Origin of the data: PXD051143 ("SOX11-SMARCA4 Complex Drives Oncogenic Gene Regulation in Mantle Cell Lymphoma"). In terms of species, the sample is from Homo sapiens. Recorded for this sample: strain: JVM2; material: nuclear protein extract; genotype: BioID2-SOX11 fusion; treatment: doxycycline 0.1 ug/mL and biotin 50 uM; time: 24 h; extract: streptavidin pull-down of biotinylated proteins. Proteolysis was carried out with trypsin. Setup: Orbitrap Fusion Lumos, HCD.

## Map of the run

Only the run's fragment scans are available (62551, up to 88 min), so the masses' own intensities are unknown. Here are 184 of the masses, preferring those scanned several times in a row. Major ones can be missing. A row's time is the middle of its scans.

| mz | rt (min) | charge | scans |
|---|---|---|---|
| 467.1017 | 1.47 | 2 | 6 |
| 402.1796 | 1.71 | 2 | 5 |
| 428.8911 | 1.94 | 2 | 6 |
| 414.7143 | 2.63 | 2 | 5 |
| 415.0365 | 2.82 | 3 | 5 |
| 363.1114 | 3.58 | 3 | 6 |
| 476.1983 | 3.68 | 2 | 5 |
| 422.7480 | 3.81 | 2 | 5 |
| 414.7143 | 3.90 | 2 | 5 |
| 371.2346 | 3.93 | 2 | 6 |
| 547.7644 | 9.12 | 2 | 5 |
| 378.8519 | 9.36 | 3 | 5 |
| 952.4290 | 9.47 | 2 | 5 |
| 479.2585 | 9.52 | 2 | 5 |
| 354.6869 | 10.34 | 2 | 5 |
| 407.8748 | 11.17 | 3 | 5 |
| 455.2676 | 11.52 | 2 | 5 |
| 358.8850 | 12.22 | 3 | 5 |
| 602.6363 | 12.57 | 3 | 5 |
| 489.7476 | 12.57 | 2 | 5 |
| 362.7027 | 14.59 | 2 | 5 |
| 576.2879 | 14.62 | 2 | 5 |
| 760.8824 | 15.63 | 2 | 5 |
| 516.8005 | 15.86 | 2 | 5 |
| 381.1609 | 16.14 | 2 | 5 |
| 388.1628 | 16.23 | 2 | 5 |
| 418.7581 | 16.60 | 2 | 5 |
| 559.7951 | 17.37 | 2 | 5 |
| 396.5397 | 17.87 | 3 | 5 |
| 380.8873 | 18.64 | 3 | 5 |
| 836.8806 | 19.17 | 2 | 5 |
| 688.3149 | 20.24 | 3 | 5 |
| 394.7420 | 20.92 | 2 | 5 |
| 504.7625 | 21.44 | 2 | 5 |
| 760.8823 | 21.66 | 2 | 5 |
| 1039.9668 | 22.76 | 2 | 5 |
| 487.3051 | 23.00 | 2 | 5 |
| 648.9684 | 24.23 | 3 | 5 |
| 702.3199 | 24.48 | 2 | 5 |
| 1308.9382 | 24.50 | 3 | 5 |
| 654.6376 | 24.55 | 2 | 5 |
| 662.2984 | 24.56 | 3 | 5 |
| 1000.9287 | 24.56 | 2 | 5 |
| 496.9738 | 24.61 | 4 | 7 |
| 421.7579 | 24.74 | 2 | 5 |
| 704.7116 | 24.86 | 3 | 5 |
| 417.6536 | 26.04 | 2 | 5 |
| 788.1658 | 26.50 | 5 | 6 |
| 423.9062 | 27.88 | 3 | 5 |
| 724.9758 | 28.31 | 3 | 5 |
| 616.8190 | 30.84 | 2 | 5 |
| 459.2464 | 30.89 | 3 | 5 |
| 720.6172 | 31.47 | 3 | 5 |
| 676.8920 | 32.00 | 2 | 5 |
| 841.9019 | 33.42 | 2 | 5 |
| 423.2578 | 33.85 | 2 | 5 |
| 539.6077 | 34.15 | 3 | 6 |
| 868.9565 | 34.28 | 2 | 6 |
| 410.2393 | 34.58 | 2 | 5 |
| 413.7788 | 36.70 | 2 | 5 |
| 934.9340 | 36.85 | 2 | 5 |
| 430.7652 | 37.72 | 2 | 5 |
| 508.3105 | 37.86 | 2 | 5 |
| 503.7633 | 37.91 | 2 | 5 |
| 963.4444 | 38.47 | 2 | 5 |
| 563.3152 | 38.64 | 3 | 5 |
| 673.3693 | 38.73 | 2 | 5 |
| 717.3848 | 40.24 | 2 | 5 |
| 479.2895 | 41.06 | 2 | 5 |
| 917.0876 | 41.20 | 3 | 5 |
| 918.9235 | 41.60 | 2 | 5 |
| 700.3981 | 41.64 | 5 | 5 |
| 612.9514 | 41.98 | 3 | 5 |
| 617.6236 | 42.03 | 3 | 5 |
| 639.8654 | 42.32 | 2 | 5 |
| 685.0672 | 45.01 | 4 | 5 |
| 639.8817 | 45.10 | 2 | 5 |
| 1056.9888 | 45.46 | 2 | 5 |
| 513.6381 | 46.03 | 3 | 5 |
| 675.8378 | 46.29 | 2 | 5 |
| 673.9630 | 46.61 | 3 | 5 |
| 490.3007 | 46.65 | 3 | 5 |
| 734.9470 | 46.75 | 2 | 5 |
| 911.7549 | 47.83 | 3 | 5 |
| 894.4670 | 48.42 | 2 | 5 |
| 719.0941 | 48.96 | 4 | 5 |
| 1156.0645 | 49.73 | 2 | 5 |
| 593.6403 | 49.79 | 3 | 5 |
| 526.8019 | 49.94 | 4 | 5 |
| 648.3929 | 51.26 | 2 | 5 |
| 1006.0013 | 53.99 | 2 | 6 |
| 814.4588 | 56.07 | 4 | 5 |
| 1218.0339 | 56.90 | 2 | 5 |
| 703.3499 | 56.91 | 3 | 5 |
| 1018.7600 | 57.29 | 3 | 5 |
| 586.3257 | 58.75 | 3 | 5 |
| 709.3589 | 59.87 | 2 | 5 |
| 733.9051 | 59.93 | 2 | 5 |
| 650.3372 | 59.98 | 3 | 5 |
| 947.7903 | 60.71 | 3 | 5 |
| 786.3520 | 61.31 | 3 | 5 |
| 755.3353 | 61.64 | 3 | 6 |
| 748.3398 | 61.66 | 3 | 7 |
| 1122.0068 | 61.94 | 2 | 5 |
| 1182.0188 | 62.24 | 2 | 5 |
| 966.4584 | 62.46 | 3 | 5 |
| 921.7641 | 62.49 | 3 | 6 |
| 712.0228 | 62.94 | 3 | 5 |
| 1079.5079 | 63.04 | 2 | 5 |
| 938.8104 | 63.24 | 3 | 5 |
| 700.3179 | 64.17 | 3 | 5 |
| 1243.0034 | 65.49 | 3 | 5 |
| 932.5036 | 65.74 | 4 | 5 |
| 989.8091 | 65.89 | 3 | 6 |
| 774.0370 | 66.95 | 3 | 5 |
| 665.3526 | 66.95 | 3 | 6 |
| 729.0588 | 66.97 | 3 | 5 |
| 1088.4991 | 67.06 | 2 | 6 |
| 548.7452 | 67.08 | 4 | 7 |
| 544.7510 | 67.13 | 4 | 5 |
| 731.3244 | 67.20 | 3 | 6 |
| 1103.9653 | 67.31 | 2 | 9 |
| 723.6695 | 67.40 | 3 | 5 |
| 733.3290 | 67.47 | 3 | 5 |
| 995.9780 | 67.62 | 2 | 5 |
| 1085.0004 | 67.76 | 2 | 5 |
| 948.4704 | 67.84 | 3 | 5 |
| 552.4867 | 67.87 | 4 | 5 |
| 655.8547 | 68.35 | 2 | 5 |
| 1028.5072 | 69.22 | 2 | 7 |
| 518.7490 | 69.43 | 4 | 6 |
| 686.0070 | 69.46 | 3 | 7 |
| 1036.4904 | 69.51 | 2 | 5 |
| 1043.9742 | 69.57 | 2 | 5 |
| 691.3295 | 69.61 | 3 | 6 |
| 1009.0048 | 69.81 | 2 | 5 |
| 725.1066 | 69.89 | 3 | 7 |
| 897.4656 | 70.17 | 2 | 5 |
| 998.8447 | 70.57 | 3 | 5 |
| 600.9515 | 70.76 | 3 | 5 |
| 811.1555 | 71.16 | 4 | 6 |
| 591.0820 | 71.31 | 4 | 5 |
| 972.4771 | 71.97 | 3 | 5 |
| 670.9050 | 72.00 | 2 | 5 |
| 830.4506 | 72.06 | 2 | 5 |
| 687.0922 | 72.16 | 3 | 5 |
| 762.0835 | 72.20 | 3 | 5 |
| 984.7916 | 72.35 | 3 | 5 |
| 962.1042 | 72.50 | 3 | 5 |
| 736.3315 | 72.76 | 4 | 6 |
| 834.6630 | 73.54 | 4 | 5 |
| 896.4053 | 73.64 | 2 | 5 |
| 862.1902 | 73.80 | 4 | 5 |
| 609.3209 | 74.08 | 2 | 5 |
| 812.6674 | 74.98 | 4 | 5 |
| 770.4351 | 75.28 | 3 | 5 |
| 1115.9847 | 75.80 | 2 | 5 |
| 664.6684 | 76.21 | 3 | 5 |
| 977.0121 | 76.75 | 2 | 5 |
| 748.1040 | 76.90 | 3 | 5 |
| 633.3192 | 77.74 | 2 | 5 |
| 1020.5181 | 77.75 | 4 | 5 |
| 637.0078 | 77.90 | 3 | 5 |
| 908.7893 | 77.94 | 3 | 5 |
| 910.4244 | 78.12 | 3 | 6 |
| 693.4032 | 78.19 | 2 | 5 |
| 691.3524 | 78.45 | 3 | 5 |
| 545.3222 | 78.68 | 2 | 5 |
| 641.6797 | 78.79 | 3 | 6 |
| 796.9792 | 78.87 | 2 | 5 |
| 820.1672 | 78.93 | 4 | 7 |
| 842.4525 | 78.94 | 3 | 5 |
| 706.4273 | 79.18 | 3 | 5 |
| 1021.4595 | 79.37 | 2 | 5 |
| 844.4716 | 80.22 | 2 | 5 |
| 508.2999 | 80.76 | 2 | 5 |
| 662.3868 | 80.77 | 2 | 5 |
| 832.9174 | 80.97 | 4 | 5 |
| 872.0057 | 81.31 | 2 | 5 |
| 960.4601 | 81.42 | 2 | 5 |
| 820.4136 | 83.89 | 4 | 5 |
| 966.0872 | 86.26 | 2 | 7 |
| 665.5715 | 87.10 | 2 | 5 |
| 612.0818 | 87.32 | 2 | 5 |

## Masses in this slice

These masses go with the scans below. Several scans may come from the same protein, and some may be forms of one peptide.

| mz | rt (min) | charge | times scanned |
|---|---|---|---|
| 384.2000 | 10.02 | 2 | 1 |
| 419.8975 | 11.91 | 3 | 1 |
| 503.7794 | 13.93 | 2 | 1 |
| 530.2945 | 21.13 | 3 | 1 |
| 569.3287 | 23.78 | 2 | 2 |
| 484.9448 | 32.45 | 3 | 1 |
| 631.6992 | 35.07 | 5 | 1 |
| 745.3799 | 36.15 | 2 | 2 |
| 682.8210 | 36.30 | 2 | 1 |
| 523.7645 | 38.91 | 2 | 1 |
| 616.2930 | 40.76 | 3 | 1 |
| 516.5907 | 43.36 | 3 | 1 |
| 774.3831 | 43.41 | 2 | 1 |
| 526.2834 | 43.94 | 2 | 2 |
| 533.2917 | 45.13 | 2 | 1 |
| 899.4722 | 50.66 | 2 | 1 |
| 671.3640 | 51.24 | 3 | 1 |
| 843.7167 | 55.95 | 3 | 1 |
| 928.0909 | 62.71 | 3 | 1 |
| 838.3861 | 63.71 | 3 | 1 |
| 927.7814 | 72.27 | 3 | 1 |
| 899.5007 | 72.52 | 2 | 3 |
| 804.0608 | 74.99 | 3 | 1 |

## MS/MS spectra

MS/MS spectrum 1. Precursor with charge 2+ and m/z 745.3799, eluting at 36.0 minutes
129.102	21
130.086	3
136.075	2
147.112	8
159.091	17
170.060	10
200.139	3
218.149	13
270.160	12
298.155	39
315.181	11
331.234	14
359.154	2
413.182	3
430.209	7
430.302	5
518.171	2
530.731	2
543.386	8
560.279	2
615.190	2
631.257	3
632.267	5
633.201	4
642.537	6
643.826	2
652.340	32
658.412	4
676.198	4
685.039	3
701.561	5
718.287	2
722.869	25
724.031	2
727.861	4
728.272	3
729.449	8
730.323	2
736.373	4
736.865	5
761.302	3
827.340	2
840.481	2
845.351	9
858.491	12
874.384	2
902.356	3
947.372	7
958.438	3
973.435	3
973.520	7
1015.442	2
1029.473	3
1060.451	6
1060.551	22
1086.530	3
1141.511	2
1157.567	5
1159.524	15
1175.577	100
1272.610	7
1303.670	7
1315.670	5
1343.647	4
Labelled peaks: y1 at 147.112; y2 at 218.149; y3 at 331.234; y4 at 430.302; y5 at 543.386; y6 at 658.412; y7 at 729.449; y8 at 858.491; y9 at 973.520; y10 at 1060.551; y11 at 1175.577; y12 at 1303.670; y12++ at 652.340; b2 at 315.181; b3 at 430.209; b5 at 632.267; b6 at 761.302; b8 at 947.372; b9 at 1060.451; b9++ at 530.731; b10 at 1159.524; b11 at 1272.610; b12 at 1343.647; y1-H2O at 129.102; y1-NH3 at 130.086; y2-H2O at 200.139; y8-H2O at 840.481; y11-H2O at 1157.567; y12-NH3++ at 643.826; b2-NH3 at 298.155; b3-NH3 at 413.182; b10-H2O at 1141.511; p-H2O++ at 736.373; p-NH3++ at 736.865; imm(W) at 159.091
Putative peptide: WKDSDEADLVLAK 0.99
Protein: Chromobox protein homolog 3 (CBX3, Q13185)

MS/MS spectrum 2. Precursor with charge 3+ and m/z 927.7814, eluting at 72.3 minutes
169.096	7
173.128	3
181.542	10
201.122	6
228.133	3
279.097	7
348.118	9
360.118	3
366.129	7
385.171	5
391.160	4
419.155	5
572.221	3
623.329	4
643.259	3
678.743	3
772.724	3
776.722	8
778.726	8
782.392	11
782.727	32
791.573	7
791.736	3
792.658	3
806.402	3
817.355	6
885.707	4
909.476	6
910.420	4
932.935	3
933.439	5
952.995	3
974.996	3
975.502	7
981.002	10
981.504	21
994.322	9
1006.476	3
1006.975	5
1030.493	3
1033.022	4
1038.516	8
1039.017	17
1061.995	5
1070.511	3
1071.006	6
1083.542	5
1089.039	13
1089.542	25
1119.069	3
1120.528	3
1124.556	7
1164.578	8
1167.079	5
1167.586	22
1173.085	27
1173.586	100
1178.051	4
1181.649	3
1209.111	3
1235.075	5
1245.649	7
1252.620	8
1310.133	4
Labelled peaks: y10 at 1245.649; y10++ at 623.329; y16++ at 932.935; y17++ at 1006.476; y18++ at 1070.511; b2 at 201.122; y10-CH4SO at 1181.649; y18-NH3++ at 1061.995; a2 at 173.128; y16++ isotope at 933.439; y17++ isotope at 1006.975; y18++ isotope at 1071.006
Putative peptide: SLLNDVQFGQFGDDPKEEVM[+15.9949]VLER 0.40
Protein: Cyclin-K (CCNK, O75909), if the peptide is right

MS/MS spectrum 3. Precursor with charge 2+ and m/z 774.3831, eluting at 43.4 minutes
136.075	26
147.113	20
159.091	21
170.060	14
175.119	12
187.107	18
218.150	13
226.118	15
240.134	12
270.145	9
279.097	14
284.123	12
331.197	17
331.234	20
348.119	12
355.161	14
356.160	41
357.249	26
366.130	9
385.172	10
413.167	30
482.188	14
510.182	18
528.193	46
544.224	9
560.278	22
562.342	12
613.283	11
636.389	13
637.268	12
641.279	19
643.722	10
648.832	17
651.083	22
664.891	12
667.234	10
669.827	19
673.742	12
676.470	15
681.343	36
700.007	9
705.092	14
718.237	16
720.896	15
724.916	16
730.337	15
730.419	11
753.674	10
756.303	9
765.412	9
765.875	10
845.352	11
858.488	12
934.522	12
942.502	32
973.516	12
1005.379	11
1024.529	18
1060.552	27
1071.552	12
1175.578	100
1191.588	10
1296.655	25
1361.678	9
Compared with scan 1, the neutral mass is about 58.01 Da heavier. Recurring here: that scan's y1, y2, y3, y8, y9, y10 and y11. Moved by the same mass, divided by the ion's charge: that scan's b8 to 1005.379, y12 to 1361.678, y12++ to 681.343.
Labelled peaks: y1 at 147.113; y2 at 218.150; y3 at 331.234; y8 at 858.488; y9 at 973.516; y10 at 1060.552; y11 at 1175.578; y12 at 1361.678; y12++ at 681.343; b8 at 1005.379; b2-NH3 at 356.160; p-NH3++ at 765.875; imm(W) at 159.091
Putative peptide: WK[+58.0055]DSDEADLVLAK 0.75
Protein: Chromobox protein homolog 3 (CBX3, Q13185), if the peptide is right

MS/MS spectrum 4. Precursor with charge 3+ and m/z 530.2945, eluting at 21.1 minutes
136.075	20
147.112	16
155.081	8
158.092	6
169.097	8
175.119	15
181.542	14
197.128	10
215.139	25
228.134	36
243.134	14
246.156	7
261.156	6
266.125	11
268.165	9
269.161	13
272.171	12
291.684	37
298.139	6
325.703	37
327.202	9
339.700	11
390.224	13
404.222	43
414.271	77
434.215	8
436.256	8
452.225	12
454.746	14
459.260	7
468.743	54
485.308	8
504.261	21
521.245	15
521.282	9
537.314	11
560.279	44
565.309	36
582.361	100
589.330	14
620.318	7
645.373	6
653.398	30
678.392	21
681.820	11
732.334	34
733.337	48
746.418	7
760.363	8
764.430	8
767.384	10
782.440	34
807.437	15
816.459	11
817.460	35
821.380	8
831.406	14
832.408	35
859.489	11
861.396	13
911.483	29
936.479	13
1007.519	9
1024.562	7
Labelled peaks: y1 at 147.112; y4 at 414.271; y5 at 485.308; y6 at 582.361; y6++ at 291.684; y7 at 653.398; y7++ at 327.202; y8 at 782.440; y9 at 911.483; y10 at 1024.562; b2 at 266.125; b3 at 452.225; b4 at 565.309; b5 at 678.392; b5++ at 339.700; b6 at 807.437; b6++ at 404.222; b7 at 936.479; b7++ at 468.743; b8 at 1007.519; b8++ at 504.261; y8-H2O at 764.430; b3-H2O at 434.215; a4 at 537.314; int(PG) at 155.081; int(AP) at 169.097; int(IE-CO) at 215.139; int(IE) at 243.134; int(PGI) at 268.165; int(EAP) at 298.139; int(PAPGI) at 436.256
Putative peptide: HQK[+58.0055]IIEEAPAPGIK 0.75
Protein: Methylcrotonoyl-CoA carboxylase subunit alpha, mitochondrial (MCCC1, Q96RQ3), if the peptide is right

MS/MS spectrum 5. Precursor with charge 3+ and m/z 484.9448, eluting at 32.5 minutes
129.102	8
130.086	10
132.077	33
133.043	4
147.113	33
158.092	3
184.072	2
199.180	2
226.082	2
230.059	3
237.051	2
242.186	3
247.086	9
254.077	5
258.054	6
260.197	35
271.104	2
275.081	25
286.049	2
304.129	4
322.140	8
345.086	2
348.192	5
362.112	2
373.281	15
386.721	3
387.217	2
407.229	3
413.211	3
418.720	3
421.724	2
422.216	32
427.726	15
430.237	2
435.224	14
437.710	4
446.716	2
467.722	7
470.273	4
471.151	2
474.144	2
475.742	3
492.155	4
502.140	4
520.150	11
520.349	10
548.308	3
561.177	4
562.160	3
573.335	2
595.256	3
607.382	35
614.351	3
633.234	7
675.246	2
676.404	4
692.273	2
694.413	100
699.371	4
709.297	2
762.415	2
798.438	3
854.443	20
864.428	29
Labelled peaks: y1 at 147.113; y2 at 260.197; y5 at 699.371; y6 at 798.438; b4 at 470.273; y1-H2O at 129.102; y1-NH3 at 130.086; y2-H2O at 242.186
Putative peptide: RVVN[+0.9840]GKVEYFLK 0.40
Protein: Chromobox protein homolog 3 (CBX3, Q13185), if the peptide is right

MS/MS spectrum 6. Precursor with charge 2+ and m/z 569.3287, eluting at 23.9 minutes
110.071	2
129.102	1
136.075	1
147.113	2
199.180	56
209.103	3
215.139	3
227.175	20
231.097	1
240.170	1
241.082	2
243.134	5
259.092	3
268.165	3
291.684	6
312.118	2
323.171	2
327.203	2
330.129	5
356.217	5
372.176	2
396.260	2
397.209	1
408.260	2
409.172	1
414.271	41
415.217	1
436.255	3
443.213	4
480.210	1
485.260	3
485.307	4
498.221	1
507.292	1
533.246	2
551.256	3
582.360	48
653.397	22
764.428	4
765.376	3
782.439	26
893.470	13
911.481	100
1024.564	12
Labelled peaks: y1 at 147.113; y4 at 414.271; y5 at 485.307; y6 at 582.360; y6++ at 291.684; y7 at 653.397; y7++ at 327.203; y8 at 782.439; y9 at 911.481; y10 at 1024.564; b2 at 227.175; b3 at 356.217; b4 at 485.260; y1-H2O at 129.102; y4-H2O at 396.260; y8-H2O at 764.428; y9-H2O at 893.470; a2 at 199.180; int(IE-CO) at 215.139; int(EE-CO) at 231.097; int(EE-H2O) at 241.082; int(IE) at 243.134; int(EE) at 259.092; int(PGI) at 268.165; int(EEA-H2O) at 312.118; int(PAPG) at 323.171; int(EEA) at 330.129; int(IEE) at 372.176; int(PAPGI) at 436.255; int(IEEA) at 443.213
Putative peptide: IIEEAPAPGIK 0.99
Protein: Methylcrotonoyl-CoA carboxylase subunit alpha, mitochondrial (MCCC1, Q96RQ3)

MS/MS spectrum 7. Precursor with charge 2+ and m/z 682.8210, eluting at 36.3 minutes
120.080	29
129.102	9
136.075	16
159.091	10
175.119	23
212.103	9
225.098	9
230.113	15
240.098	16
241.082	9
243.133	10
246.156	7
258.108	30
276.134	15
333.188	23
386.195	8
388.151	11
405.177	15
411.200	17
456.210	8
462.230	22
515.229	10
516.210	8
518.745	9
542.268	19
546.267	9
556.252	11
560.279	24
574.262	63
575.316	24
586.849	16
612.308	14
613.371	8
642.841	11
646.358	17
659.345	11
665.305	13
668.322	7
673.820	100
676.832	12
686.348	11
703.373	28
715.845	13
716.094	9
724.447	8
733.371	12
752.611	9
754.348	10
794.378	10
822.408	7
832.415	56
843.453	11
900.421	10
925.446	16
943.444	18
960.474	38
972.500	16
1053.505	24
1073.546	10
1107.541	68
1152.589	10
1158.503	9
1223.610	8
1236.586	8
Labelled peaks: y1 at 175.119; y2 at 246.156; y3 at 333.188; y4 at 462.230; y5 at 575.316; y6 at 703.373; y7 at 832.415; y8 at 960.474; y9 at 1107.541; y10 at 1236.586; b2 at 258.108; b3 at 405.177; y6-NH3 at 686.348; y8-NH3 at 943.444; b2-H2O at 240.098; b2-NH3 at 241.082; b3-NH3 at 388.151; b4-H2O at 515.229; b4-NH3 at 516.210; a2 at 230.113; p-H2O++ at 673.820; int(LE) at 243.133; int(FQ) at 276.134; imm(F) at 120.080
Putative peptide: QEFQEQLESAR 0.90
Protein: Methylcrotonoyl-CoA carboxylase subunit alpha, mitochondrial (MCCC1, Q96RQ3)

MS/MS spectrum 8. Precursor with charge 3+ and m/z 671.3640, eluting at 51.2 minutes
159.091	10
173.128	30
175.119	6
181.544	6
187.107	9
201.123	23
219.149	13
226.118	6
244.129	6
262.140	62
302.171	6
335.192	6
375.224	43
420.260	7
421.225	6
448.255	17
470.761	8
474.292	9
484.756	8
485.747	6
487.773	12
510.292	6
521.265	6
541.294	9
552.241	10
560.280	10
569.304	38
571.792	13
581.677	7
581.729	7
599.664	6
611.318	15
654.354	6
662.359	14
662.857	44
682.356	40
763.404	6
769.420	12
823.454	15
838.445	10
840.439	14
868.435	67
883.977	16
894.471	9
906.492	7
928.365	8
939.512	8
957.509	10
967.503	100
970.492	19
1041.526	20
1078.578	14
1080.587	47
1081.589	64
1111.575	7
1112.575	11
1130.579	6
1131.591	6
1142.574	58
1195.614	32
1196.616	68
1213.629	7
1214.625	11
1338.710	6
Labelled peaks: y3 at 335.192; y5 at 569.304; y7 at 769.420; y11 at 1111.575; y14 at 1338.710; b12 at 1130.579; b12-H2O at 1112.575; a2 at 219.149; b12 isotope at 1131.591
Putative peptide: VFGALK[+58.0055]GAVDGGLSIPHSTK 0.35
Protein: Large ribosomal subunit protein uL18 (RPL5, P46777), if the peptide is right

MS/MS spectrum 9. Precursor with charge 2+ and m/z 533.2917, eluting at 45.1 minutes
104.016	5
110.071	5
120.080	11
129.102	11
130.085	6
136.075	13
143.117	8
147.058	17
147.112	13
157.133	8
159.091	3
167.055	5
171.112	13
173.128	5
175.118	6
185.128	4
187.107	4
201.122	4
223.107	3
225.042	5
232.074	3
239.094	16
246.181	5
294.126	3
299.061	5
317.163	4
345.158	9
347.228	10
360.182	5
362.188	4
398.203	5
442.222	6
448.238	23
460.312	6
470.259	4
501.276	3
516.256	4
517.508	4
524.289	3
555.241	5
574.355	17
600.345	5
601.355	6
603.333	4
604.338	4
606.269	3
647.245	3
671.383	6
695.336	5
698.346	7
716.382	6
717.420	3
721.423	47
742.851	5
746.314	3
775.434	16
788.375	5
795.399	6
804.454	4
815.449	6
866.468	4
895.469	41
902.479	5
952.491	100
Labelled peaks: y1 at 147.112; y2 at 246.181; y3 at 347.228; y4 at 460.312; y5 at 574.355; y6 at 721.423; y7 at 895.469; y7++ at 448.238; y8 at 952.491; b2 at 171.112; b3 at 345.158; b5 at 606.269; y1-H2O at 129.102; y1-NH3 at 130.085; a2 at 143.117; a3 at 317.163; p-H2O++ at 524.289; int(TV-CO) at 173.128; int(TV) at 201.122; int(GC[+71.0371]) at 232.074; imm(F) at 120.080
Putative peptide: LGC[+71.0371]FNLTVK 0.90
Protein: Histone deacetylase 2 (HDAC2, Q92769)

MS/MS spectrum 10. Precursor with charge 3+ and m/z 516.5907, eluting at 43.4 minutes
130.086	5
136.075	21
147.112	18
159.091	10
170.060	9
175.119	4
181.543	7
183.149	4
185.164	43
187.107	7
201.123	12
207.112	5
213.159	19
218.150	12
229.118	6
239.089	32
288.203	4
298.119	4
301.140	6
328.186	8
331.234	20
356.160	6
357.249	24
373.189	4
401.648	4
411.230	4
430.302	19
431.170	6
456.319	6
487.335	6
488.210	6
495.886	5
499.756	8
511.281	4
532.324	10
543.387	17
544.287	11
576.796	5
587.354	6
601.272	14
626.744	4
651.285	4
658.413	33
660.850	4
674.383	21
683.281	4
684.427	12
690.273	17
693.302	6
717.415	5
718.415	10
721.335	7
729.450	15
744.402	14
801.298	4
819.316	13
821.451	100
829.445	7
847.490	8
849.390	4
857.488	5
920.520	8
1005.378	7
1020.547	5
Against scan 1, this peptide measures about 58.01 Da heavier. Shared peaks include scan 1's y1, y2, y3, y4, y5, y6 and y7. Moved by the same mass: scan 1's b2 to 373.189, b3 to 488.210, b5 to 690.273, b6 to 819.316, b8 to 1005.378.
Labelled peaks: y1 at 147.112; y2 at 218.150; y3 at 331.234; y4 at 430.302; y5 at 543.387; y6 at 658.413; y7 at 729.450; b2 at 373.189; b3 at 488.210; b5 at 690.273; b6 at 819.316; b8 at 1005.378; y1-NH3 at 130.086; y2-NH3 at 201.123; b2-NH3 at 356.160; b6-H2O at 801.298; b6-NH3++ at 401.648; int(DLV) at 328.186; imm(W) at 159.091
Putative peptide: WK[+58.0055]DSDEADLVLAK 0.75
Protein: Chromobox protein homolog 3 (CBX3, Q13185), if the peptide is right

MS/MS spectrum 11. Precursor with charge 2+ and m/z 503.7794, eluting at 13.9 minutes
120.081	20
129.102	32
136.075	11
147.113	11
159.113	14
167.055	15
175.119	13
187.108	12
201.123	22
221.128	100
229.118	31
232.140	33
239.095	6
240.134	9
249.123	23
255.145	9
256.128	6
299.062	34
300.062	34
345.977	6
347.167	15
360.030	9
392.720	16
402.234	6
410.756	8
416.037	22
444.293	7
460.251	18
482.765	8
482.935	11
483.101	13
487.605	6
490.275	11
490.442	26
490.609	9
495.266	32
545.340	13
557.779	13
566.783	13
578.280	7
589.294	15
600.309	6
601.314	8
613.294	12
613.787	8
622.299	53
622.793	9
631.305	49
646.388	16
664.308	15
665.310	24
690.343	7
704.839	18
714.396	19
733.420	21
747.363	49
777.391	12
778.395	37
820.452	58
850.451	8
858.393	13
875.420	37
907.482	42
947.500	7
Labelled peaks: y1 at 175.119; y4 at 444.293; y5 at 545.340; y6 at 646.388; y7 at 733.420; y8 at 820.452; y9 at 907.482; b2 at 187.108; b3-H2O at 256.128; a2 at 159.113; p-NH3++ at 495.266
Putative peptide: VSSSTTGLVR 0.99
Protein: Calcineurin-binding protein cabin-1 (CABIN1, Q9Y6J0)
Likely also present: TFEEKQGTEIDGR (3+, m/z 503.91): y2 at 232.140; b2 at 249.123; y3 at 347.167; y4 at 460.251; y5 at 589.294; y6 at 690.343; y7 at 747.363; y8 at 875.420

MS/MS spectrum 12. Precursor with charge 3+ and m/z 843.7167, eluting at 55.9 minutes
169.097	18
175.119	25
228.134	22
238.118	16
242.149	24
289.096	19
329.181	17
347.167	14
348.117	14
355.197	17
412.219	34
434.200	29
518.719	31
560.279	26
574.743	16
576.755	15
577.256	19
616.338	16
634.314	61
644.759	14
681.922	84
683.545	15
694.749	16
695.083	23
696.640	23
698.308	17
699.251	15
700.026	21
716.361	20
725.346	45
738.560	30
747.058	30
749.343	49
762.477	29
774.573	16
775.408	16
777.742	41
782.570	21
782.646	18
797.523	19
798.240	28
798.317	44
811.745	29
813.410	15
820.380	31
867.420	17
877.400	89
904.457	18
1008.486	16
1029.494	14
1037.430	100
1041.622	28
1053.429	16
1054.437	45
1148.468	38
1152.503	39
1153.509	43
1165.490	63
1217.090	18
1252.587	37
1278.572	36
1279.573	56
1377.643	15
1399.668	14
Labelled peaks: y1 at 175.119; y3 at 347.167; y4 at 434.200; y6 at 634.314; y7 at 749.343; y8 at 820.380; y9 at 877.400; y10 at 1037.430; y11 at 1165.490; y12 at 1278.572; y13 at 1377.643; b6 at 798.317; b9 at 1053.429; b10 at 1152.503; y11-NH3 at 1148.468; int(C[+57.0215]GA) at 289.096; int(PSAV) at 355.197; b10 isotope at 1153.509; y12 isotope at 1279.573
Putative peptide: VMEM[+15.9949]YQPSAVVLQC[+57.0215]GADSLSGDR 0.55; VM[+15.9949]EMYQPSAVVLQC[+57.0215]GADSLSGDR 0.40
The fragments leave the site open.
Protein: Histone deacetylase 2 (HDAC2, Q92769)

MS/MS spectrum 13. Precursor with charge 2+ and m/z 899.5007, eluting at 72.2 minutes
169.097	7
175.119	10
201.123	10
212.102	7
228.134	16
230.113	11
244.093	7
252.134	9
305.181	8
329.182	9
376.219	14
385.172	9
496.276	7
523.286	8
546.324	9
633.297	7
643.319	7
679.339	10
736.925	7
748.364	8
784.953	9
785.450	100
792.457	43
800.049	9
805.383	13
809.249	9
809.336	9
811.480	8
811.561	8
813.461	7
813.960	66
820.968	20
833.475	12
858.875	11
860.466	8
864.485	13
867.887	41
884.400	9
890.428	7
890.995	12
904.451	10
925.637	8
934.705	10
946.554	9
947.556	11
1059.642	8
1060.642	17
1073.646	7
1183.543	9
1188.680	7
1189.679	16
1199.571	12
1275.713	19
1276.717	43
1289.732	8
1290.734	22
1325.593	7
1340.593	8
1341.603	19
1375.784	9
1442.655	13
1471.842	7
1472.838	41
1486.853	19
Labelled peaks: y1 at 175.119; b4 at 329.182; b8 at 811.480; b14 at 1486.853; y14-H2O++ at 833.475; b9-H2O at 864.485; p-NH3++ at 890.995
Putative peptide: GGTLQIQLAKESFLHR 0.35
Protein: Nucleolar protein 8 (NOL8, Q76FK4), if the peptide is right

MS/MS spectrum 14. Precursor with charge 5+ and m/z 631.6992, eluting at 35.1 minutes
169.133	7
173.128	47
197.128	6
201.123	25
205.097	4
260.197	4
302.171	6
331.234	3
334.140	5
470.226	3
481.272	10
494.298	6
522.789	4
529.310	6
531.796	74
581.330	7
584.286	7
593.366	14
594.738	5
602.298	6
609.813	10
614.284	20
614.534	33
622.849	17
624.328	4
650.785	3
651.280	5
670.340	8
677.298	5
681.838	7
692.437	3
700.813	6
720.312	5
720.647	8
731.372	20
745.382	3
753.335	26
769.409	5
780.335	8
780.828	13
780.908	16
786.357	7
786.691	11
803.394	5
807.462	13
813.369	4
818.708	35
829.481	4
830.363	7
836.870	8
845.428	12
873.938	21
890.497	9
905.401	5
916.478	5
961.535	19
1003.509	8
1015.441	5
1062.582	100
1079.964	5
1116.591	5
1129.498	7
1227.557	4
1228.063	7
Labelled peaks: y14++ at 836.870; y15++ at 905.401; y17++ at 1015.441; y17+++ at 677.298; y18++ at 1079.964; y18+++ at 720.312; y19++ at 1129.498; y19+++ at 753.335; y20+++ at 786.357; y21++ at 1227.557; y21+++ at 818.708; b2 at 201.123; b7 at 602.298; b7-H2O at 584.286; a2 at 173.128; y18+++ isotope at 720.647; y20+++ isotope at 786.691; y21++ isotope at 1228.063
Putative peptide: SIMAAAGVPVVEGYHGEDQSDQC[+57.0215]LKEHAR 0.90
Protein: Methylcrotonoyl-CoA carboxylase subunit alpha, mitochondrial (MCCC1, Q96RQ3)

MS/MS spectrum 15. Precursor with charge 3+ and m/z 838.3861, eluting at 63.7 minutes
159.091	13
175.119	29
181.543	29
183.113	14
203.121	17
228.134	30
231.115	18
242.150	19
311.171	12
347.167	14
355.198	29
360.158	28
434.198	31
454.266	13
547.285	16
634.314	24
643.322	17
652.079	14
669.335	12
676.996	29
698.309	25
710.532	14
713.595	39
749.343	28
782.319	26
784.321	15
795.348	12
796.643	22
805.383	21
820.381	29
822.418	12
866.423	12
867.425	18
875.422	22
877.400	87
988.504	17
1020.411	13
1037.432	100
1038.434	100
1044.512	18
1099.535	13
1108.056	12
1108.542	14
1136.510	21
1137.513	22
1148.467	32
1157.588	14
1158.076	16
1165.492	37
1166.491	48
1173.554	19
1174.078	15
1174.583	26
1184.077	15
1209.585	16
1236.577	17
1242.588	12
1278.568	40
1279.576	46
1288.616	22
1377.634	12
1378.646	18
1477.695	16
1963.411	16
Labelled peaks: y1 at 175.119; y3 at 347.167; y4 at 434.198; y5 at 547.285; y6 at 634.314; y7 at 749.343; y8 at 820.381; y9 at 877.400; y11 at 1165.492; y12 at 1278.568; y13 at 1377.634; y17++ at 866.423; b2 at 231.115; b3 at 360.158; b6 at 782.319; b9 at 1037.432; b10 at 1136.510; y11-NH3 at 1148.467; b9-NH3 at 1020.411; a2 at 203.121; int(PSAV) at 355.198; int(PSAVV) at 454.266; b9 isotope at 1038.434; b10 isotope at 1137.513; y11 isotope at 1166.491; y12 isotope at 1279.576; y13 isotope at 1378.646
Putative peptide: VMEMYQPSAVVLQC[+57.0215]GADSLSGDR 0.99
Protein: Histone deacetylase 2 (HDAC2, Q92769)

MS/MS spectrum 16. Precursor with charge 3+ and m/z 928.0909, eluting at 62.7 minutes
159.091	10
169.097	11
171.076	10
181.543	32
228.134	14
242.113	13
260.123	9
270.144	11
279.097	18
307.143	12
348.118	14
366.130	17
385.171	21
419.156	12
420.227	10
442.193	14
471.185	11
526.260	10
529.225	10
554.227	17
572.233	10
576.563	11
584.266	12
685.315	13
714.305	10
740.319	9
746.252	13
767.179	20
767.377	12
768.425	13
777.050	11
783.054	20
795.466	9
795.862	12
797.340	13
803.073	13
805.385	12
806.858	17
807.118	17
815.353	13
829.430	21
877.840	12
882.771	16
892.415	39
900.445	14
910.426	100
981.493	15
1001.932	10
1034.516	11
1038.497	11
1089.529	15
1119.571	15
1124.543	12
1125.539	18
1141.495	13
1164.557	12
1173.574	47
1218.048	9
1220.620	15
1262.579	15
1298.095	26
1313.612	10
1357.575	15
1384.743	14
Labelled peaks: no assignments
Putative peptide: no confident match

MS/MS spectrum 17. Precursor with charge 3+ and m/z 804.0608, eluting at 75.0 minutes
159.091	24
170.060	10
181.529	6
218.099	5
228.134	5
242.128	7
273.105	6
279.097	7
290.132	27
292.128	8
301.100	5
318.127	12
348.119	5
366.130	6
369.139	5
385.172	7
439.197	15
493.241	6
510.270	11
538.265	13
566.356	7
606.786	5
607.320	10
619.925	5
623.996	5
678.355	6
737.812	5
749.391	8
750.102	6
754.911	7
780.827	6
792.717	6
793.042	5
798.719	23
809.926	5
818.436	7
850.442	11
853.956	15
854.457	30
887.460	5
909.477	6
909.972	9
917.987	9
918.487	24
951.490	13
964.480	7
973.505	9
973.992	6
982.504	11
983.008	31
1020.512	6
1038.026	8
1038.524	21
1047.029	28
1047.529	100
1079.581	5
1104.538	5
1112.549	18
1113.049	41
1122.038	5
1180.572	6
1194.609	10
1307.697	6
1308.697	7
Labelled peaks: y5 at 607.320; y6 at 678.355; y7 at 749.391; y8 at 850.442; y9 at 951.490; y10 at 1079.581; y11 at 1194.609; y12 at 1307.697; y15++ at 818.436; y16++ at 853.956; y17++ at 917.987; y18++ at 982.504; y19++ at 1047.029; y20++ at 1112.549; b2 at 318.127; y15-NH3++ at 809.926; y17-NH3++ at 909.477; y18-H2O++ at 973.505; y18-NH3++ at 973.992; y19-H2O++ at 1038.026; y19-NH3++ at 1038.524; a2 at 290.132; imm(W) at 159.091; y17-NH3++ isotope at 909.972; y20++ isotope at 1113.049; y12 isotope at 1308.697
Putative peptide: WMEEQAQSLIDKTTAAFQQGK 0.99
Protein: U1 small nuclear ribonucleoprotein C (SNRPC, P09234)

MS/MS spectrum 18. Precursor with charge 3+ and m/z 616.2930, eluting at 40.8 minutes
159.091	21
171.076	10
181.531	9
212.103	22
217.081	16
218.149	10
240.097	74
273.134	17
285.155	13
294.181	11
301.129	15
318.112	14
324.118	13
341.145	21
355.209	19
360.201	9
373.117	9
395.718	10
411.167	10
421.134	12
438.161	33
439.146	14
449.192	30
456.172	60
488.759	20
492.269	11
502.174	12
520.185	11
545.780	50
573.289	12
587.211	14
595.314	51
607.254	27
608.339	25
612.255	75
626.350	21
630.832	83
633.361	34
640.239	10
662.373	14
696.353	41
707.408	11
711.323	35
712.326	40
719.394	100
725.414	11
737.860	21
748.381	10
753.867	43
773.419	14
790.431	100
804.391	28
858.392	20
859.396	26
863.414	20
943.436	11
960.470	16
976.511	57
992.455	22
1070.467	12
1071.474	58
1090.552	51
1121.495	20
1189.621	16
Labelled peaks: y2 at 218.149; y3 at 355.209; y4 at 492.269; y6 at 662.373; y7 at 719.394; y7++ at 360.201; y8 at 790.431; y8++ at 395.718; y9 at 976.511; y9++ at 488.759; y10 at 1090.552; y10++ at 545.780; y11 at 1189.621; y11++ at 595.314; y12++ at 630.832; y13++ at 696.353; y14++ at 753.867; y15++ at 804.391; b2 at 240.097; b3 at 341.145; b4 at 456.172; b5 at 587.211; b3-NH3 at 324.118; b4-H2O at 438.161; b4-NH3 at 439.146; b6-H2O at 640.239; a2 at 212.103; int(TD) at 217.081; int(NW-CO) at 273.134; int(AVN) at 285.155; int(NW) at 301.129; int(DMA) at 318.112; imm(W) at 159.091
Putative peptide: [-17.0265]-QQTDMAVNWAGGLHHAK 0.99
Protein: Histone deacetylase 2 (HDAC2, Q92769)
Likely also present: EGKPTIVEEDDPELFK (3+, m/z 615.97): y2 at 294.181; b6 at 626.350; y5 at 633.361; b7 at 725.414; y7 at 863.414; y8 at 992.455; y9 at 1121.495

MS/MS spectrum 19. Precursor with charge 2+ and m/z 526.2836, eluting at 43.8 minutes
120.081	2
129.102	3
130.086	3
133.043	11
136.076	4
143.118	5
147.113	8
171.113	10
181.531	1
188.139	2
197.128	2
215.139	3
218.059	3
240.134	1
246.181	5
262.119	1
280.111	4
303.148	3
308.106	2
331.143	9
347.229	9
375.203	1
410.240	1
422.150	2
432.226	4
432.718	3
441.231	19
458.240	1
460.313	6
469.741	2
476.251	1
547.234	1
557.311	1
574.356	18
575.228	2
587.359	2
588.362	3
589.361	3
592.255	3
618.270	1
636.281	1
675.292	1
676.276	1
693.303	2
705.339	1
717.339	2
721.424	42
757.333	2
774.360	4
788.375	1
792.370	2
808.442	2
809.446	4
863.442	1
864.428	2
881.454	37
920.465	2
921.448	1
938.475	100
Relative to scan 9, this peptide measures about 14.02 Da lighter. Recurring here: that scan's b2, y1, y2, y3, y4, y5 and y6. Shifted by that mass, divided by the ion's charge: that scan's b3 to 331.143, b5 to 592.255, y7 to 881.454, y7++ to 441.231, y8 to 938.475.
Labelled peaks: y1 at 147.113; y2 at 246.181; y3 at 347.229; y4 at 460.313; y5 at 574.356; y6 at 721.424; y7 at 881.454; y7++ at 441.231; y8 at 938.475; y8++ at 469.741; b2 at 171.113; b3 at 331.143; b5 at 592.255; b6 at 705.339; y1-H2O at 129.102; y1-NH3 at 130.086; y7-H2O at 863.442; y7-NH3 at 864.428; y7-H2O++ at 432.226; y7-NH3++ at 432.718; y8-H2O at 920.465; y8-NH3 at 921.448; b5-NH3 at 575.228; b7-H2O at 788.375; a2 at 143.118; a3 at 303.148; int(LT-H2O) at 197.128; int(LT) at 215.139; int(GC[+57.0215]) at 218.059; int(FN) at 262.119; int(C[+57.0215]F-CO) at 280.111; int(C[+57.0215]F) at 308.106; int(FNL) at 375.203; int(C[+57.0215]FN) at 422.150; int(FNLT) at 476.251; imm(F) at 120.081; imm(C(cam)) at 133.043
Putative peptide: LGC[+57.0215]FNLTVK 0.99
Protein: Histone deacetylase 2 (HDAC2, Q92769)

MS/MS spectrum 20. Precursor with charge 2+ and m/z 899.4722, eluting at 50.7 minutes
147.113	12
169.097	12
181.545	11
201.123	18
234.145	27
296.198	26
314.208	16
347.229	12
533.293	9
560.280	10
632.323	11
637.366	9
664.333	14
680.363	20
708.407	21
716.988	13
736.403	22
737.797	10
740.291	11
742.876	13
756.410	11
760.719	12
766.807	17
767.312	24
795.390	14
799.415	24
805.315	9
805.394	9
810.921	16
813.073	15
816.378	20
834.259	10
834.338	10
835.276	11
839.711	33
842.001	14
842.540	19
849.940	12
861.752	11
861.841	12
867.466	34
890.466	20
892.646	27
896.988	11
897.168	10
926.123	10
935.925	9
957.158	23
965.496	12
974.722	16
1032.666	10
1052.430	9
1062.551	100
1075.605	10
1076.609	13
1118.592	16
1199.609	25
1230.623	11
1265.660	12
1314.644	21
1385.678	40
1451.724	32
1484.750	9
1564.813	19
Labelled peaks: y1 at 147.113; y2 at 234.145; y3 at 347.229; y5 at 533.293; y6 at 680.363; y7 at 795.390; y9 at 965.496; y10 at 1062.551; y11 at 1199.609; y12 at 1314.644; y13 at 1385.678; y14 at 1484.750; y14++ at 742.876; y15++ at 799.415; y16++ at 849.940; b2 at 201.123; b3 at 314.208; b7 at 736.403; b9 at 890.466; b11 at 1118.592; b12 at 1265.660; b14 at 1451.724; b15 at 1564.813; b3-H2O at 296.198; a7 at 708.407
Putative peptide: VTIVADHPGIDFGELSK 0.99
Protein: HMG domain-containing protein 4 (HMGXB4, Q9UGU5)

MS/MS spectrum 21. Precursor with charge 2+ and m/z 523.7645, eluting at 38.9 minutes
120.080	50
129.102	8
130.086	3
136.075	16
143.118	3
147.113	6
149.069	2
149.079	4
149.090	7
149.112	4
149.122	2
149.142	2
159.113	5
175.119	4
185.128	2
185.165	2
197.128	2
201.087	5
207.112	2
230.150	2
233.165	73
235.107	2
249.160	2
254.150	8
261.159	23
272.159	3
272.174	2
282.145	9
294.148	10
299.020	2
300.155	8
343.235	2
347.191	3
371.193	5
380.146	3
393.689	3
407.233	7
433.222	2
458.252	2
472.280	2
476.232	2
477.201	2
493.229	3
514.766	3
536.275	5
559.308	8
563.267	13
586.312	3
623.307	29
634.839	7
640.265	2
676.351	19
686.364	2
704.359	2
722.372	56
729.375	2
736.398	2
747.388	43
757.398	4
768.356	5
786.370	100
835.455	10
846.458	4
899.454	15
Labelled peaks: y1 at 147.113; y2 at 294.148; y3 at 407.233; y4 at 536.275; y5 at 623.307; y6 at 786.370; y6++ at 393.689; y7 at 899.454; b2 at 261.159; y1-H2O at 129.102; y1-NH3 at 130.086; y2-CH4SO at 230.150; y3-CH4SO at 343.235; y4-CH4SO at 472.280; y5-CH4SO at 559.308; y6-CH4SO at 722.372; y6-H2O at 768.356; y7-CH4SO at 835.455; a2 at 233.165; int(YSE) at 380.146; int(SELM[+15.9949]) at 477.201; int(LYSE) at 493.229; imm(F) at 120.080; imm(Y) at 136.075
Putative peptide: FLYSELM[+15.9949]K 0.99
Protein: Double-stranded RNA-specific adenosine deaminase (ADAR, P55265)

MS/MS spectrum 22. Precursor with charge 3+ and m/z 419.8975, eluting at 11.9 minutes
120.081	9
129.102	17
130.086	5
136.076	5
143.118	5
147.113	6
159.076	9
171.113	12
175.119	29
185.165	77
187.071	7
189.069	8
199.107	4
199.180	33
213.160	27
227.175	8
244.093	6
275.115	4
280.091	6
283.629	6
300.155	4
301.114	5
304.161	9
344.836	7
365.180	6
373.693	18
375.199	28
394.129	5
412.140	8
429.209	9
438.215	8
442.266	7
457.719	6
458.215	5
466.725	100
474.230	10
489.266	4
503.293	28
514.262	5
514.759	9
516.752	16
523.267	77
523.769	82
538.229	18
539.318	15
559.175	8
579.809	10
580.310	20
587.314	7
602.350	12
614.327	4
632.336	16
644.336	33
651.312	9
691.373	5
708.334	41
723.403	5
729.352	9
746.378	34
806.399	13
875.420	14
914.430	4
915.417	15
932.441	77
Labelled peaks: y1 at 175.119; y2 at 304.161; y3 at 375.199; y4 at 503.293; y5 at 632.336; y6 at 746.378; y6++ at 373.693; y7 at 875.420; y7++ at 438.215; y8 at 932.441; y8++ at 466.725; y9++ at 523.267; y10++ at 579.809; b2 at 213.160; y5-H2O at 614.327; y6-NH3 at 729.352; y6-NH3++ at 365.180; y7-H2O++ at 429.209; y8-H2O at 914.430; y8-NH3 at 915.417; y8-H2O++ at 457.719; y8-NH3++ at 458.215; y9-H2O++ at 514.262; a2 at 185.165; int(IG-CO) at 143.118; int(GE-CO) at 159.076; int(IG) at 171.113; int(GE) at 187.071; int(LI-CO) at 199.180; int(LI) at 227.175; int(EN) at 244.093; int(IGE) at 300.155; int(GEN) at 301.114; y9++ isotope at 523.769
Putative peptide: VLIGENEKAER 0.99
Protein: Double-stranded RNA-specific adenosine deaminase (ADAR, P55265)

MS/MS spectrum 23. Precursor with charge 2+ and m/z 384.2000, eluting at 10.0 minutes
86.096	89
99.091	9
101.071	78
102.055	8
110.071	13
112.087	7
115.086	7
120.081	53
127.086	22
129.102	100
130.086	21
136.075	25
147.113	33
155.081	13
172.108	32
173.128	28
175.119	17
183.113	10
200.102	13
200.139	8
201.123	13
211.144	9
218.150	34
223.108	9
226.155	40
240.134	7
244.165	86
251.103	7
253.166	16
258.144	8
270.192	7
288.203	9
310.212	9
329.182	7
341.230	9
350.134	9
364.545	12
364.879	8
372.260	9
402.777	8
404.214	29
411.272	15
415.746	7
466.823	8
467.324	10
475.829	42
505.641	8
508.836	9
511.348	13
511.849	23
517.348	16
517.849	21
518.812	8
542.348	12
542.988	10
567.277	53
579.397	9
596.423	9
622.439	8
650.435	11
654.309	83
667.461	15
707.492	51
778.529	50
Labelled peaks: y1 at 147.113; y2 at 218.150; y4 at 404.214; y5 at 567.277; y6 at 654.309; b2 at 201.123; y1-H2O at 129.102; y1-NH3 at 130.086; y2-H2O at 200.139; y3-H2O at 329.182; b2-H2O at 183.113; a2 at 173.128; int(YGE) at 350.134; imm(L/I) at 86.096; imm(E) at 102.055; imm(Y) at 136.075
Putative peptide: LSYGEAK 0.99
Protein: Double-stranded RNA-specific adenosine deaminase (ADAR, P55265)

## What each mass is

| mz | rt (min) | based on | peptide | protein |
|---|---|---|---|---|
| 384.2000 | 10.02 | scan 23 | LSYGEAK | ADAR |
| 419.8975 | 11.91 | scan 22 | VLIGENEKAER | ADAR |
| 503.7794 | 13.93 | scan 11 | VSSSTTGLVR | CABIN1 |
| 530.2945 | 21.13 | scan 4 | HQK[+58.0055]IIEEAPAPGIK (uncertain) | MCCC1, if the peptide is right |
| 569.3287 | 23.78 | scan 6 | IIEEAPAPGIK | MCCC1 |
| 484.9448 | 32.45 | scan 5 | RVVN[+0.9840]GKVEYFLK (only a guess) | CBX3, if the peptide is right |
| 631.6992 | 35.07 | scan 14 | SIMAAAGVPVVEGYHGEDQSDQC[+57.0215]LKEHAR | MCCC1 |
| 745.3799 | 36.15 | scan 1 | WKDSDEADLVLAK | CBX3 |
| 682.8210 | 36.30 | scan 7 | QEFQEQLESAR | MCCC1 |
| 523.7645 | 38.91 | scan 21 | FLYSELM[+15.9949]K | ADAR |
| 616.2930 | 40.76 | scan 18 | [-17.0265]-QQTDMAVNWAGGLHHAK | HDAC2 |
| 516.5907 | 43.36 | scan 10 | WK[+58.0055]DSDEADLVLAK (uncertain) | CBX3, if the peptide is right |
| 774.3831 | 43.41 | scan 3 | WK[+58.0055]DSDEADLVLAK (uncertain) | CBX3, if the peptide is right |
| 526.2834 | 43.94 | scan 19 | LGC[+57.0215]FNLTVK | HDAC2 |
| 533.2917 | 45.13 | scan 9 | LGC[+71.0371]FNLTVK | HDAC2 |
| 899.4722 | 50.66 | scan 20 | VTIVADHPGIDFGELSK | HMGXB4 |
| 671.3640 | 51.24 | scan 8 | VFGALK[+58.0055]GAVDGGLSIPHSTK (only a guess) | RPL5, if the peptide is right |
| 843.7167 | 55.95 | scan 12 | VMEM[+15.9949]YQPSAVVLQC[+57.0215]GADSLSGDR (site uncertain) | HDAC2 |
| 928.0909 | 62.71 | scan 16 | unassigned | - |
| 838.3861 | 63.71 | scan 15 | VMEMYQPSAVVLQC[+57.0215]GADSLSGDR | HDAC2 |
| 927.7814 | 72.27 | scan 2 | SLLNDVQFGQFGDDPKEEVM[+15.9949]VLER (only a guess) | CCNK, if the peptide is right |
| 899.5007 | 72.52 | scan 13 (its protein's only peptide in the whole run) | GGTLQIQLAKESFLHR (only a guess) | NOL8, if the peptide is right (rests on one peptide) |
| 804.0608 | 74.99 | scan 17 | WMEEQAQSLIDKTTAAFQQGK | SNRPC |

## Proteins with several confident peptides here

- Scans 6, 7 and 14: 3 peptides of Methylcrotonoyl-CoA carboxylase subunit alpha, mitochondrial (MCCC1, Q96RQ3). These scans cover residues 168-196, 222-232 and 285-295 of its 725 residues. Scan 4 may belong here too.
- Scans 9, 12, 15, 18 and 19: 3 peptides of Histone deacetylase 2 (HDAC2, Q92769). These scans cover residues 128-144 and 249-280 of its 488 residues.
- Scans 21, 22 and 23: 3 peptides of Double-stranded RNA-specific adenosine deaminase (ADAR, P55265). These scans cover residues 791-801, 922-929 and 1180-1186 of its 1226 residues.